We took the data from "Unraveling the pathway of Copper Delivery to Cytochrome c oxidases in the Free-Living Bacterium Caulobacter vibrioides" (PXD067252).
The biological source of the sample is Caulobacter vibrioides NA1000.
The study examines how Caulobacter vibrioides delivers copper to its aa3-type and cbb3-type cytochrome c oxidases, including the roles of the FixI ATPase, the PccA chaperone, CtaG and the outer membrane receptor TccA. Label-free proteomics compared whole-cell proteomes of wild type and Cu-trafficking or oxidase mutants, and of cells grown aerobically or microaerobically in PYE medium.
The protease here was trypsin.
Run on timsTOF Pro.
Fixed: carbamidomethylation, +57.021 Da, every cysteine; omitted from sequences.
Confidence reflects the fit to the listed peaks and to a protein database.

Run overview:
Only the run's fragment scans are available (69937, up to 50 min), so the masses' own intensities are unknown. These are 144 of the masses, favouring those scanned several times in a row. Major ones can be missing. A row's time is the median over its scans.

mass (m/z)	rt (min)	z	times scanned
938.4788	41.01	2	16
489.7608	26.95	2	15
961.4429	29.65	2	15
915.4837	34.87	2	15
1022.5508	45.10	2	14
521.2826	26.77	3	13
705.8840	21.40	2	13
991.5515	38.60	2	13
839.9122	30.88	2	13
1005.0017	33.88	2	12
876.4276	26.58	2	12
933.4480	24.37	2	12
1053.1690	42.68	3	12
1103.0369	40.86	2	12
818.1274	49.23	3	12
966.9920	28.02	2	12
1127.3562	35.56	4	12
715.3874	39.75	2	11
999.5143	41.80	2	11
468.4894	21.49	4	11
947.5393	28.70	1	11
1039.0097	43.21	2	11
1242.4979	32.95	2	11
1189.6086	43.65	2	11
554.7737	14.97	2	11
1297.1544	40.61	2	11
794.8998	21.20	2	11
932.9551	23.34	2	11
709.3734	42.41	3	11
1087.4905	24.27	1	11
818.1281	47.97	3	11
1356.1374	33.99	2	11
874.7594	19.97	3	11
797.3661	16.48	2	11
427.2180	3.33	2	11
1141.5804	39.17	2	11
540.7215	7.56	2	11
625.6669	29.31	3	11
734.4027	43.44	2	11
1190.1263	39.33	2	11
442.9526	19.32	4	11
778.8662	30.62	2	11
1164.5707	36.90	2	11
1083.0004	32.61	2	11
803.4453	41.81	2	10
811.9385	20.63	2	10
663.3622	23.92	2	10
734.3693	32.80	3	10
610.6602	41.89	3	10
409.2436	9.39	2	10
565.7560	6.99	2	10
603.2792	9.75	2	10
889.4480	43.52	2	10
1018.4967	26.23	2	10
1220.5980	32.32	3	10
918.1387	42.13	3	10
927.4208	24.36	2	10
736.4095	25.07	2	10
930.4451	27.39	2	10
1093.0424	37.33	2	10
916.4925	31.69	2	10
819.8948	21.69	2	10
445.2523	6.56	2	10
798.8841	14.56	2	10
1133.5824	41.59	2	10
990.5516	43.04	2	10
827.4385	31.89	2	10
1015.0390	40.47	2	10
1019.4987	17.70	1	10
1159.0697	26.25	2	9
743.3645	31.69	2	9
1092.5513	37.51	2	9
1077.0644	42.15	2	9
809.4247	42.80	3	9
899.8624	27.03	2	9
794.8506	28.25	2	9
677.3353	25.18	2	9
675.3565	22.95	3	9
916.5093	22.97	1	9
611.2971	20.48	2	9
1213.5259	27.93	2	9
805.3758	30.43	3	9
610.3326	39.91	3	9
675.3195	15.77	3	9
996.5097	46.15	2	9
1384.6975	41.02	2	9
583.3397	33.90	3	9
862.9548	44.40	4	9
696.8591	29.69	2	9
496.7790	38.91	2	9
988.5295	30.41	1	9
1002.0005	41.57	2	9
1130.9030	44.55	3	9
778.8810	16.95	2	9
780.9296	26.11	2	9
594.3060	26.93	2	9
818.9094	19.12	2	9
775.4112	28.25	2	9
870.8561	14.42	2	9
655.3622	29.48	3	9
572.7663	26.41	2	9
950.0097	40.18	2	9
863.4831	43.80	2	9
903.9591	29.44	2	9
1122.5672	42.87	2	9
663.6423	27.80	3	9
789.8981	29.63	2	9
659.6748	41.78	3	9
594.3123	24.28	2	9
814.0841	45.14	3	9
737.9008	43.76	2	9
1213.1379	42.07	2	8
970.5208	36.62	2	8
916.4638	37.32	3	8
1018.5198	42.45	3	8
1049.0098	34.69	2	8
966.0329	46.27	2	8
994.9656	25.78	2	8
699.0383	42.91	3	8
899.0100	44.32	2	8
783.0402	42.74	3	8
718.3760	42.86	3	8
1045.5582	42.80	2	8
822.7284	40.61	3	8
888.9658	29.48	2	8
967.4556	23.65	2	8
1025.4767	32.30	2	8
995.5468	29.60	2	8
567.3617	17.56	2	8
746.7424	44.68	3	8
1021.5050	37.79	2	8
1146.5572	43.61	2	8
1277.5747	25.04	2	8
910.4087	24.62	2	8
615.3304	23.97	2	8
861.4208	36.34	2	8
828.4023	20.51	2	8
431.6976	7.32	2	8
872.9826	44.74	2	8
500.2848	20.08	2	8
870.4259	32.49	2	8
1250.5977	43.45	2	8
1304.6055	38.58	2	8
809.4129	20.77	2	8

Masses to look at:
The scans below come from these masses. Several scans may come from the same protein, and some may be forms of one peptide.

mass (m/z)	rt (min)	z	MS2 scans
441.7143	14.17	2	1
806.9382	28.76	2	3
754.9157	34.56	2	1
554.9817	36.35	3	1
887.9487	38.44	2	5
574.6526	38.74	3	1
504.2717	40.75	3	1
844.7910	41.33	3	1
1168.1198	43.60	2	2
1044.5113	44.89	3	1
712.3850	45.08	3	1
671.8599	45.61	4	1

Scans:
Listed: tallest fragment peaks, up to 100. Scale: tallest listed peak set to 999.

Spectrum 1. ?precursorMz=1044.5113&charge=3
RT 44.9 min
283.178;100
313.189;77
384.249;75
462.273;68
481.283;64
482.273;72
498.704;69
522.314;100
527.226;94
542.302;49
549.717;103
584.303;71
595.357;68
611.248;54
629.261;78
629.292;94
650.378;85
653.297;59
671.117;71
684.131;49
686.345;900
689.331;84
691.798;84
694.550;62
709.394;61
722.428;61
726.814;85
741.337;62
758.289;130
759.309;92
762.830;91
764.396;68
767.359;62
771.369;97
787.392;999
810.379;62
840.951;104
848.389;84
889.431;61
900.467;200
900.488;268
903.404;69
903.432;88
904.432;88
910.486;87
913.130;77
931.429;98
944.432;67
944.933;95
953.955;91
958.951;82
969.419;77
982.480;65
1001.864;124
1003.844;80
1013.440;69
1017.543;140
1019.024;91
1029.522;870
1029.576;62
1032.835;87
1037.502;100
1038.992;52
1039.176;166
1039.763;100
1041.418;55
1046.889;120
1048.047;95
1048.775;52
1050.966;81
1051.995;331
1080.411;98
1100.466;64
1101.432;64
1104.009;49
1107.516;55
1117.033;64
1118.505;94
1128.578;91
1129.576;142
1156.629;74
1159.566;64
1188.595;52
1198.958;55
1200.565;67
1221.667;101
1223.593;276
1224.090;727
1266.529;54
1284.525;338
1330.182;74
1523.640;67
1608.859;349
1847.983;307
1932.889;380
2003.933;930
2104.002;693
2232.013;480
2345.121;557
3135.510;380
Plausible peptides:
#1 EHEGASFPDAGWPAAPALGAAVELTPDAVER - good
Fragment matches: y6 (686.345); y7 (787.392); y8 (900.488); y9 (1029.522); y10 (1128.578); y16 (1608.859); y19 (1847.983); y20^2+ (1017.543); b6 (611.248); b10 (1041.418); b11^2+ (549.717); b12 (1284.525); b14^2+ (726.814); b15 (1523.640); b19^2+ (931.429); b20 (1932.889); b21 (2003.933); b22^2+ (1051.995); b23 (2232.013); b24 (2345.121); b25^2+ (1223.593); b12-18 (1266.529); b23-18^2+ (1107.516); int(ALGA) (313.189); int(PDAGW) (527.226); b25^2+ M+1 (1224.090)

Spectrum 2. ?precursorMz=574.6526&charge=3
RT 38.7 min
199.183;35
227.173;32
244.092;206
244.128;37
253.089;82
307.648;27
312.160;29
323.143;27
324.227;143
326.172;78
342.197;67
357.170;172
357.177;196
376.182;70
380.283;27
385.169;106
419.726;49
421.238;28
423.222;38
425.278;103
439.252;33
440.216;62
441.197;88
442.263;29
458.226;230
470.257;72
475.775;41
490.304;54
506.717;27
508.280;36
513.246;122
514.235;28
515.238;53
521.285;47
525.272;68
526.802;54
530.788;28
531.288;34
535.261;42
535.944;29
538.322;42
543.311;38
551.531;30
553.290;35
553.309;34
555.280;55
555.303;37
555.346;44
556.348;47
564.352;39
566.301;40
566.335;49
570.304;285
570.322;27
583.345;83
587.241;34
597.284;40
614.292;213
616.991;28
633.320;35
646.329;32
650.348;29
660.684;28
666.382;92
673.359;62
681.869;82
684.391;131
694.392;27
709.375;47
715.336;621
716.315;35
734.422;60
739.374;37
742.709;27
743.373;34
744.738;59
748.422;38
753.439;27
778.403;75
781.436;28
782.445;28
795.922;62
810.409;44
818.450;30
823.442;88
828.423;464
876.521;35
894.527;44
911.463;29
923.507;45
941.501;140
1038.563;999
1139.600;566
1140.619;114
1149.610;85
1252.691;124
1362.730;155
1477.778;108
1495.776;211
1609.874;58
Plausible peptides:
#1 LLDQLTPLITTHDGGK - firm
Fragment matches: y4 (376.182); y5 (513.246); y6 (614.292); y6^2+ (307.648); y7 (715.336); y8 (828.423); y9 (941.501); y10 (1038.563); y11 (1139.600); y11^2+ (570.304); y12 (1252.691); y14 (1495.776); b2 (227.173); b3 (342.197); b4 (470.257); b5 (583.345); b6 (684.391); b7 (781.436); b8 (894.527); y3-17 (244.128); y8-18 (810.409); y9-18 (923.507); y13-18 (1362.730); y13-18^2+ (681.869); y14-18 (1477.778); y14-18^2+ (739.374); y15-18^2+ (795.922); b6-18 (666.382); b8-18 (876.521); a2 (199.183); a4 (442.263); a5 (555.346); int(DQ) (244.092); int(PLI) (324.227); int(LDQ) (357.177); int(LTPL) (425.278); int(DQLT) (458.226); b7 M+1 (782.445)

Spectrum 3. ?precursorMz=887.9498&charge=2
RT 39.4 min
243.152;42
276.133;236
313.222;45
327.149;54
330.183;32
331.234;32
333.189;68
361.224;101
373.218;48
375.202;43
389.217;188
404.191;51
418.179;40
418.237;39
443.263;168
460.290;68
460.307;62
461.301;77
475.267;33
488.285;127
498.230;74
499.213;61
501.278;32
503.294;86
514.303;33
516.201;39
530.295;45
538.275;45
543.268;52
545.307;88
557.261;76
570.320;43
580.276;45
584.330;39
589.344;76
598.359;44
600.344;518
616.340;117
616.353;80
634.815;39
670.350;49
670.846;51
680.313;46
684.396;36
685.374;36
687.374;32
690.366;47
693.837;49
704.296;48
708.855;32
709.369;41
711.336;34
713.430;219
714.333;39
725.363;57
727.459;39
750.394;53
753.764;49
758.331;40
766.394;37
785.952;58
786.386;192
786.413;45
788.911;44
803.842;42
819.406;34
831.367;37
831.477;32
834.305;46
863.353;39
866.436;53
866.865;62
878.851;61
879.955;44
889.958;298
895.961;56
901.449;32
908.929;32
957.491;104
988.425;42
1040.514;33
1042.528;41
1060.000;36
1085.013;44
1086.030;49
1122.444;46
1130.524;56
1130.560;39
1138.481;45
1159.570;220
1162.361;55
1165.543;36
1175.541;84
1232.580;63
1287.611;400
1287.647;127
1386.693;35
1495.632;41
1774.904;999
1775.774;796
Plausible peptides:
#1 FGALVGASDEDLPGLASR - firm
Fragment matches: y3 (333.189); y5 (503.294); y6 (600.344); y7 (713.430); y9 (957.491); y11 (1159.570); y11^2+ (580.276); y13 (1287.611); y14 (1386.693); y14^2+ (693.837); y15^2+ (750.394); b3 (276.133); b4 (389.217); b5 (488.285); b6 (545.307); b7 (616.340); b12 (1175.541); b8-18 (685.374); a4 (361.224); a5 (460.290)

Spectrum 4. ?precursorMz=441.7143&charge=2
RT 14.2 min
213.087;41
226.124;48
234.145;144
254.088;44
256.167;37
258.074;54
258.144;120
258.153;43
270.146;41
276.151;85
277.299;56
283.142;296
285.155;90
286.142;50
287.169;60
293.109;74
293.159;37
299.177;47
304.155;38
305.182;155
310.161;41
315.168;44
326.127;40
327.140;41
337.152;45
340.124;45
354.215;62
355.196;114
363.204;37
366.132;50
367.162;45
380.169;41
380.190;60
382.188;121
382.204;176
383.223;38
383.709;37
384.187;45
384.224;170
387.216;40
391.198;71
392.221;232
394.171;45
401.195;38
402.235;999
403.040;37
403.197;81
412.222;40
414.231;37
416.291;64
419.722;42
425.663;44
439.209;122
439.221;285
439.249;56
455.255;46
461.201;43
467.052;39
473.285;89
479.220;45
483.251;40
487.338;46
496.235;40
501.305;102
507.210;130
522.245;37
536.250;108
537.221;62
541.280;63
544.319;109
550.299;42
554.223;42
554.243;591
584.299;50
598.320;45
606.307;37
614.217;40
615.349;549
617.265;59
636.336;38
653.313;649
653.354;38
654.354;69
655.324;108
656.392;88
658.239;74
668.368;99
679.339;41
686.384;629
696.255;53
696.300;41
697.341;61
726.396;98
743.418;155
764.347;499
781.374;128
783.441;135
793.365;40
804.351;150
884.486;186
Plausible peptides:
#1 TQVDYEK - firm
Fragment matches: y2 (276.151); y3 (439.221); y4 (554.243); y5 (653.313); y6 (781.374); y2-18 (258.144); y4-17 (537.221); y6-17 (764.347); y6-18^2+ (382.188); b2-17 (213.087); int(VDYE) (507.210)

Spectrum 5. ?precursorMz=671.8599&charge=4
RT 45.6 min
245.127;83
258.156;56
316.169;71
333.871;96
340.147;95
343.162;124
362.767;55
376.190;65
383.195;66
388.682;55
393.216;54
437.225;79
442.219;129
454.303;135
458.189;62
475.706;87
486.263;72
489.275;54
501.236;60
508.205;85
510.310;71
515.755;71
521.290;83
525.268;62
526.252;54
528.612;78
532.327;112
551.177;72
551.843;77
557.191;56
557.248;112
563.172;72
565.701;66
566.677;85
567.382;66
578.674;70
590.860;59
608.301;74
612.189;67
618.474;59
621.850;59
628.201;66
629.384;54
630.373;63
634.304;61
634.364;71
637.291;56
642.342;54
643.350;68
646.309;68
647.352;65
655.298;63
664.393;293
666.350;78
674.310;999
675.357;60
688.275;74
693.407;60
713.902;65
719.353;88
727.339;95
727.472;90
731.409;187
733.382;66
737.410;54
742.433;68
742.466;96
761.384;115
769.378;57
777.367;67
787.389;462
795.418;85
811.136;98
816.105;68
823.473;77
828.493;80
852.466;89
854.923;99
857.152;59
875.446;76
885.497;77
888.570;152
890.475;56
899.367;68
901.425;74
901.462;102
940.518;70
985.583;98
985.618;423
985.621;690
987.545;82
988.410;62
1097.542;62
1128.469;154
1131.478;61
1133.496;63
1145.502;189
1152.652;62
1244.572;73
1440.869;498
Plausible peptides:
#1 TRDTAELNEDVLDNIPLAHIPLPK - good
Fragment matches: y4 (454.303); y5 (567.382); y8 (888.570); y9 (985.618); y12^2+ (664.393); y13 (1440.869); b2 (258.156); b6 (674.310); b7 (787.389); b8 (901.425); b10 (1145.502); b11 (1244.572); y17-18^2+ (940.518); b7-18 (769.378); b8-18^2+ (442.219); b10-17 (1128.469); int(LDN) (343.162); int(NEDV) (458.189); int(PLAHI) (532.327)

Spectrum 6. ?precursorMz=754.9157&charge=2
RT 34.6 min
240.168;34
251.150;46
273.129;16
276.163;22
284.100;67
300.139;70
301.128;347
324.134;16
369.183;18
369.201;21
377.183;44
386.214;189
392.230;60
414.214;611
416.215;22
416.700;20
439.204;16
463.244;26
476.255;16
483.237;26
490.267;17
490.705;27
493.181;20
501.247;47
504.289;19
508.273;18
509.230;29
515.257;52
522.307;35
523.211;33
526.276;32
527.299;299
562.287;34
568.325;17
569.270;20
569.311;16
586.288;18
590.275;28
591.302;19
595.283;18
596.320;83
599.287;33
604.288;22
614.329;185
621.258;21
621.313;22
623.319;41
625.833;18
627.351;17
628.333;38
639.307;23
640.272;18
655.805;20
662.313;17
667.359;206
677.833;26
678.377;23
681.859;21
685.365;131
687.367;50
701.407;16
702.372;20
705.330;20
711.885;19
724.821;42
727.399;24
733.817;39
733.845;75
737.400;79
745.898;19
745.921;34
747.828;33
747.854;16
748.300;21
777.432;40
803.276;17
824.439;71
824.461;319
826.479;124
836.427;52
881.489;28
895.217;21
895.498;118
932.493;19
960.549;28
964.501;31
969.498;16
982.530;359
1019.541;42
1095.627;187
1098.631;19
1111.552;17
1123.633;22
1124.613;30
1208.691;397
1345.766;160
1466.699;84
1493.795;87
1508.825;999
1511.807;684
Plausible peptides:
#1 YHLISAPVIEPGGR - firm
Fragment matches: y4 (386.214); y5 (515.257); y6 (628.333); y7 (727.399); y8 (824.461); y9 (895.498); y10 (982.530); y11 (1095.627); y12 (1208.691); y13 (1345.766); b2 (301.128); b3 (414.214); b4 (527.299); b5 (614.329); b6 (685.365); b8 (881.489); b10 (1123.633); y4-17 (369.183); b5-18 (596.320); b6-18 (667.359); a2 (273.129); p-18^2+ (745.898); p (1508.825); int(HL) (251.150)

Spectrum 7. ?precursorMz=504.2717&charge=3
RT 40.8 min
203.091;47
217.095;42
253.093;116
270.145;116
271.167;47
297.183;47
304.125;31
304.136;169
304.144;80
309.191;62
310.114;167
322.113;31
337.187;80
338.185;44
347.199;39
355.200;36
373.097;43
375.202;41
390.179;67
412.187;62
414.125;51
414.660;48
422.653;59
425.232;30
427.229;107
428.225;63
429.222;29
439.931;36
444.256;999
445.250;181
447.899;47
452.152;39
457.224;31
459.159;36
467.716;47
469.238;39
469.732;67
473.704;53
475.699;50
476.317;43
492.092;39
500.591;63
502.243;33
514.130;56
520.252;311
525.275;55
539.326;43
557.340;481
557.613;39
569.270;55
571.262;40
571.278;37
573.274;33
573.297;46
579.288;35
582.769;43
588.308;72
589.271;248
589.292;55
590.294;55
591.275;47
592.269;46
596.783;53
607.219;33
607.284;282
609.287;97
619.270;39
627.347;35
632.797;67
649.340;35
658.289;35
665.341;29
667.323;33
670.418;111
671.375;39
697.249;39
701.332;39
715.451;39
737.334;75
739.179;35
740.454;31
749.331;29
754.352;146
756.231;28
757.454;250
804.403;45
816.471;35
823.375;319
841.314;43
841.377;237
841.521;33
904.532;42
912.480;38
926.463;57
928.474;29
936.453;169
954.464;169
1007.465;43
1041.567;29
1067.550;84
Plausible peptides:
#1 DHGPLSFSLLPATR - firm
Fragment matches: y3 (347.199); y4 (444.256); y5 (557.340); y6 (670.418); y7 (757.454); y8 (904.532); b2 (253.093); b3 (310.114); b5 (520.252); b6 (607.284); b6^2+ (304.144); b7 (754.352); b8 (841.377); b9 (954.464); b10 (1067.550); y4-17 (427.229); y5-18 (539.326); b5-18 (502.243); b6-18 (589.271); b8-18 (823.375); b8-18^2+ (412.187); b9-18 (936.453); b10-18^2+ (525.275); a6 (579.288); int(PAT) (270.145); int(GPLS) (355.200)

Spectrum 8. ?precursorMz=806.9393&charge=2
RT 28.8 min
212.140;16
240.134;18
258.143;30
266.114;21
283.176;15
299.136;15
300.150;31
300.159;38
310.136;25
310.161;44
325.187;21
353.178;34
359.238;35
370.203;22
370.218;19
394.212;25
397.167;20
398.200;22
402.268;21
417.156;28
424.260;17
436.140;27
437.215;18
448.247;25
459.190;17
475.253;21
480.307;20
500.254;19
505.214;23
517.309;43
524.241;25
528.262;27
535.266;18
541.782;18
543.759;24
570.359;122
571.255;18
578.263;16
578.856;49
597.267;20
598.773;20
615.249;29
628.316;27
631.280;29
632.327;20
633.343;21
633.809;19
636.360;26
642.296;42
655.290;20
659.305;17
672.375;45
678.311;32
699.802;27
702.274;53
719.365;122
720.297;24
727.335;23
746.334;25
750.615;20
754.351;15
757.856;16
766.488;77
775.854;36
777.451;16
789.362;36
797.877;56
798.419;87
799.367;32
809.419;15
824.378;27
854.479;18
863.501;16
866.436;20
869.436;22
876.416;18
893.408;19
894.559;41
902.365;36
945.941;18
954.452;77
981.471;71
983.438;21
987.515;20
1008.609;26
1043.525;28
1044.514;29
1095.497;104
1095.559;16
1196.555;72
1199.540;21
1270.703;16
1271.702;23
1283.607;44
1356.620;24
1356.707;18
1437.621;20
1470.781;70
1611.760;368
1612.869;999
Plausible peptides:
#1 AAEADFNKPVPAAALK - good
Fragment matches: y4 (402.268); y6 (570.359); y9 (894.559); y10 (1008.609); y12 (1270.703); y14 (1470.781); b7-17 (702.274); p-17^2+ (798.419); y12 M+1 (1271.702)
Probably mixed in: VGTASTNDFSDASLAR, 2+, precursor 806.38. Ions: b3 (258.143); y3 (359.238); y5 (517.309); y6 (632.327); y7 (719.365); y10 (1095.497)

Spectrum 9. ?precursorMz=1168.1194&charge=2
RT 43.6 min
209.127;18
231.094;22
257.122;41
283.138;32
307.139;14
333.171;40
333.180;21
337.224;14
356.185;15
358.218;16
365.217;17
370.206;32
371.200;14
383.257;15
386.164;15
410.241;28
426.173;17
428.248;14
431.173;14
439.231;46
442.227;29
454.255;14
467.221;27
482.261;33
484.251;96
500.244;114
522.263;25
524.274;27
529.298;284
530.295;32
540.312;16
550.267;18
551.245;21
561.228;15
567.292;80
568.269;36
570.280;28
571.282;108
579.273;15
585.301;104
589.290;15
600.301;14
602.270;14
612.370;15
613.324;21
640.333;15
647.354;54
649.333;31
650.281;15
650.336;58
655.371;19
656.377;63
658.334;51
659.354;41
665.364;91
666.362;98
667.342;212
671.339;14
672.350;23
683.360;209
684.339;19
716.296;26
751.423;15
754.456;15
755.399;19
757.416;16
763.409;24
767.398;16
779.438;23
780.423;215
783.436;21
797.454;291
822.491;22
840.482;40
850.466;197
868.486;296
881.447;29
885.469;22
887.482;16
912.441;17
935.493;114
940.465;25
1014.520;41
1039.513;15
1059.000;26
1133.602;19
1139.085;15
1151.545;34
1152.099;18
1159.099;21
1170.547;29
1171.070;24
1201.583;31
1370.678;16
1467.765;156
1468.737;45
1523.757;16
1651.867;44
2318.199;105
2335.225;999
Plausible peptides:
#1 AANLNTVLAPVAWEQVEPVEGK - firm
Fragment matches: y3 (333.180); y5 (529.298); y6 (658.334); y7 (757.416); y8 (885.469); y9 (1014.520); y12 (1370.678); y13 (1467.765); y15 (1651.867); b3 (257.122); b4 (370.206); b5 (484.251); b6 (585.301); b8 (797.454); b9 (868.486); y6-18 (640.333); b5-17 (467.221); b6-18 (567.292); b6-17 (568.269); b7-18 (666.362); b7-17 (667.342); b8-18 (779.438); b8-17 (780.423); b9-18 (850.466); p-18^2+ (1159.099); p (2335.225)
Probably mixed in: AAATLPSAPPMMQMPPAVAPNAAQ, 2+, precursor 1167.07. Ions: b5 (428.248); y5 (500.244); y6 (571.282); y10 (935.493)

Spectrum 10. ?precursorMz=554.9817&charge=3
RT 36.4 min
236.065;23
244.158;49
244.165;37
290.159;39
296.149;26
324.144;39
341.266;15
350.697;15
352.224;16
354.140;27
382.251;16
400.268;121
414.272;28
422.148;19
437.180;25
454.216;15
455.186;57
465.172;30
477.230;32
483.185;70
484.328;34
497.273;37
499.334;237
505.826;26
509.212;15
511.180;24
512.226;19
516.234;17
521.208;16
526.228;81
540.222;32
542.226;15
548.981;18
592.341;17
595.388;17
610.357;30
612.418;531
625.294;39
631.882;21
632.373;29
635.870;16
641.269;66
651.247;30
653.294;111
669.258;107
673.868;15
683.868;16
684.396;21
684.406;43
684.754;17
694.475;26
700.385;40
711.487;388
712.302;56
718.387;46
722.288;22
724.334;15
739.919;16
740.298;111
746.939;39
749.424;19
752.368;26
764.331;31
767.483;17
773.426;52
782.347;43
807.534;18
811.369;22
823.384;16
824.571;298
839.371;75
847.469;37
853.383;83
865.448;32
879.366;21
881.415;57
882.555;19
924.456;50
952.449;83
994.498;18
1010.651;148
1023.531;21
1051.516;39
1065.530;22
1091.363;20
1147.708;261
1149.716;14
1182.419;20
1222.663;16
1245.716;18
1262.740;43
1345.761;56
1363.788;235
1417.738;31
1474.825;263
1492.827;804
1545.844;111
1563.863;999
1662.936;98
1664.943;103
Plausible peptides:
#1 VAETDHWLVLVRPK - firm
Fragment matches: y2 (244.165); y3 (400.268); y4 (499.334); y5 (612.418); y6 (711.487); y7 (824.571); y8 (1010.651); y8^2+ (505.826); y9 (1147.708); y10 (1262.740); y10^2+ (631.882); y11 (1363.788); y12 (1492.827); y13 (1563.863); b5 (516.234); b6 (653.294); b7 (839.371); b8 (952.449); b9 (1051.516); y5-17 (595.388); y7-17 (807.534); y10-17 (1245.716); y11-18 (1345.761); y12-18 (1474.825); y13-18 (1545.844); y13-18^2+ (773.426); a6 (625.294); a7 (811.369); a8 (924.456); a9 (1023.531); p-18^3+ (548.981); p (1662.936); int(HW-28) (296.149); int(HW) (324.144); int(TDH) (354.140); int(ETDH) (483.185); int(TDHW) (540.222)

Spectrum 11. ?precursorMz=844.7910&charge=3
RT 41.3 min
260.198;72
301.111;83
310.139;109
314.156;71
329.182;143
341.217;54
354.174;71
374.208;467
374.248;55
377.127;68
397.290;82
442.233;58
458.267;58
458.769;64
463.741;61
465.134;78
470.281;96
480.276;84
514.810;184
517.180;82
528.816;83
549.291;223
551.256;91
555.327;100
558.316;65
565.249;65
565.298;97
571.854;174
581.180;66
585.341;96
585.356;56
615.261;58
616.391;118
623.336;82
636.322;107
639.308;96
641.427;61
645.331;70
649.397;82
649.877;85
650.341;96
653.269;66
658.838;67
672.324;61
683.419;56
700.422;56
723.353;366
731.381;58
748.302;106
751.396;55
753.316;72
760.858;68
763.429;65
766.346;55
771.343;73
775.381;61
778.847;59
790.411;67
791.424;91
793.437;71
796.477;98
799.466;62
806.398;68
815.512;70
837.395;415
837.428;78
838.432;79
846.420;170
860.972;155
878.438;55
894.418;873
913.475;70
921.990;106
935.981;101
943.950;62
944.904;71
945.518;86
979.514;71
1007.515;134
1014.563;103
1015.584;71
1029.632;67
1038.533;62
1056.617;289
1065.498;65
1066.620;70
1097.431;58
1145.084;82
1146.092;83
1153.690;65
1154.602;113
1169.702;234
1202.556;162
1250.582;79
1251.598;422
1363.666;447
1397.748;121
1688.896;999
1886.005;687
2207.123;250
Plausible peptides:
#1 LLVNDKPYLILGGELGNSSSSDLK - firm
Fragment matches: y2 (260.198); y5 (549.291); y6 (636.322); y7 (723.353); y8 (837.395); y9 (894.418); y10 (1007.515); y13 (1250.582); y14 (1363.666); y21 (2207.123); b6 (683.419); b9 (1056.617); b9^2+ (528.816); b10 (1169.702); b10^2+ (585.356); b14^2+ (763.429); y20-17^2+ (1038.533); y22-17^2+ (1145.084); int(ILGG) (341.217); int(PYL) (374.208); int(LVND) (442.233)

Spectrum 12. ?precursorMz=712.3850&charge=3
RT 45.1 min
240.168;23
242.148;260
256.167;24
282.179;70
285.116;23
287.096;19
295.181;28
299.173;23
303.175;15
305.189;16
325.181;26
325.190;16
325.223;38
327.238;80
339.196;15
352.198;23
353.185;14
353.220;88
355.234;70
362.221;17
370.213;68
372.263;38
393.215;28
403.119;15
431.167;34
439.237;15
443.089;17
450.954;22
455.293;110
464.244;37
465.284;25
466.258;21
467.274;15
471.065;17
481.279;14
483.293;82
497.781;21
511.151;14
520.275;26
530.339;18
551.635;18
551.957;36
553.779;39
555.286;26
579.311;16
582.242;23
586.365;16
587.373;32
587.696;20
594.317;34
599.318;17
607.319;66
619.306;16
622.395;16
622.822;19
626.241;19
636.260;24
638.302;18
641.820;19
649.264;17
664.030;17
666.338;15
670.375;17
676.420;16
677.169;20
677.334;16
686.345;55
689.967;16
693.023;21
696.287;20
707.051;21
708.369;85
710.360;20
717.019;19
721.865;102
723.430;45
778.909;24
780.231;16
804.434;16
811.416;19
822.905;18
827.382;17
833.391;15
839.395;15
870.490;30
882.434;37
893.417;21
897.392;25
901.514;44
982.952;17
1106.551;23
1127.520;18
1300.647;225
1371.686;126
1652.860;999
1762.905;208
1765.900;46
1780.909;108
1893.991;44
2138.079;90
Plausible peptides:
#1 GALLQPLAAPMSDFHGLIGAR - firm
Fragment matches: y3 (303.175); y6 (586.365); y7 (723.430); y7^2+ (362.221); y8 (870.490); y12 (1300.647); y13 (1371.686); y13^2+ (686.345); y14^2+ (721.865); y16 (1652.860); y17 (1780.909); y18 (1893.991); b3 (242.148); b4 (355.234); b5 (483.293); y12-18^2+ (641.820); y13-18^2+ (677.334); y17-18 (1762.905); y17-17^2+ (882.434); b5-18 (465.284); b5-17 (466.258); a4 (327.238); int(LAA) (256.167); int(PLA) (282.179); int(PLAA) (353.220)

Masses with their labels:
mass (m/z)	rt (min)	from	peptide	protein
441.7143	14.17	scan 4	TQVDYEK	Histidine triad (HIT) hydrolase (A0A0H3C7E5)
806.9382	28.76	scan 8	AAEADFNKPVPAAALK	Beta-galactosidase (A0A0H3CBS5)
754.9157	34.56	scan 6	YHLISAPVIEPGGR	Magnesium transporter MgtE (A0A0H3CA80)
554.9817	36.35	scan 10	VAETDHWLVLVRPK	Histidine triad (HIT) hydrolase (A0A0H3C7E5)
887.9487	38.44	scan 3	FGALVGASDEDLPGLASR	Acetyltransferase domain protein (A0A0H3C680)
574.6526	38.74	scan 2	LLDQLTPLITTHDGGK	Beta-galactosidase (A0A0H3CBS5)
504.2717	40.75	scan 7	DHGPLSFSLLPATR	Acetyltransferase domain protein (A0A0H3C680)
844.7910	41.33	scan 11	LLVNDKPYLILGGELGNSSSSDLK	Beta-galactosidase (A0A0H3CBS5)
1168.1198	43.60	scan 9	AANLNTVLAPVAWEQVEPVEGK	Beta-galactosidase (A0A0H3CBS5)
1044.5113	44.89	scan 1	EHEGASFPDAGWPAAPALGAAVELTPDAVER	Histidine triad (HIT) hydrolase (A0A0H3C7E5)
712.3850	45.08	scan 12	GALLQPLAAPMSDFHGLIGAR	Acetyltransferase domain protein (A0A0H3C680)
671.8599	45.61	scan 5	TRDTAELNEDVLDNIPLAHIPLPK	Magnesium transporter MgtE (A0A0H3CA80)

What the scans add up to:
- Scans 1, 4 and 10: 3 peptides of Histidine triad (HIT) hydrolase (CCNA_01215, A0A0H3C7E5). These scans cover residues 16-29, 71-77 and 103-133 of its 145 residues.
- Scans 2, 8, 9 and 11: 4 peptides of Beta-galactosidase (CCNA_02891, A0A0H3CBS5). These scans cover residues 136-159, 170-191, 305-320 and 485-500 of its 628 residues.
- Scans 3, 7 and 12: 3 peptides of Acetyltransferase domain protein (CCNA_01302, A0A0H3C680). These scans cover residues 75-95, 114-131 and 167-180 of its 382 residues.
- Scans 5 and 6: 2 peptides of Magnesium transporter MgtE (CCNA_02256, A0A0H3CA80). These scans cover residues 2-25 and 264-277 of its 489 residues.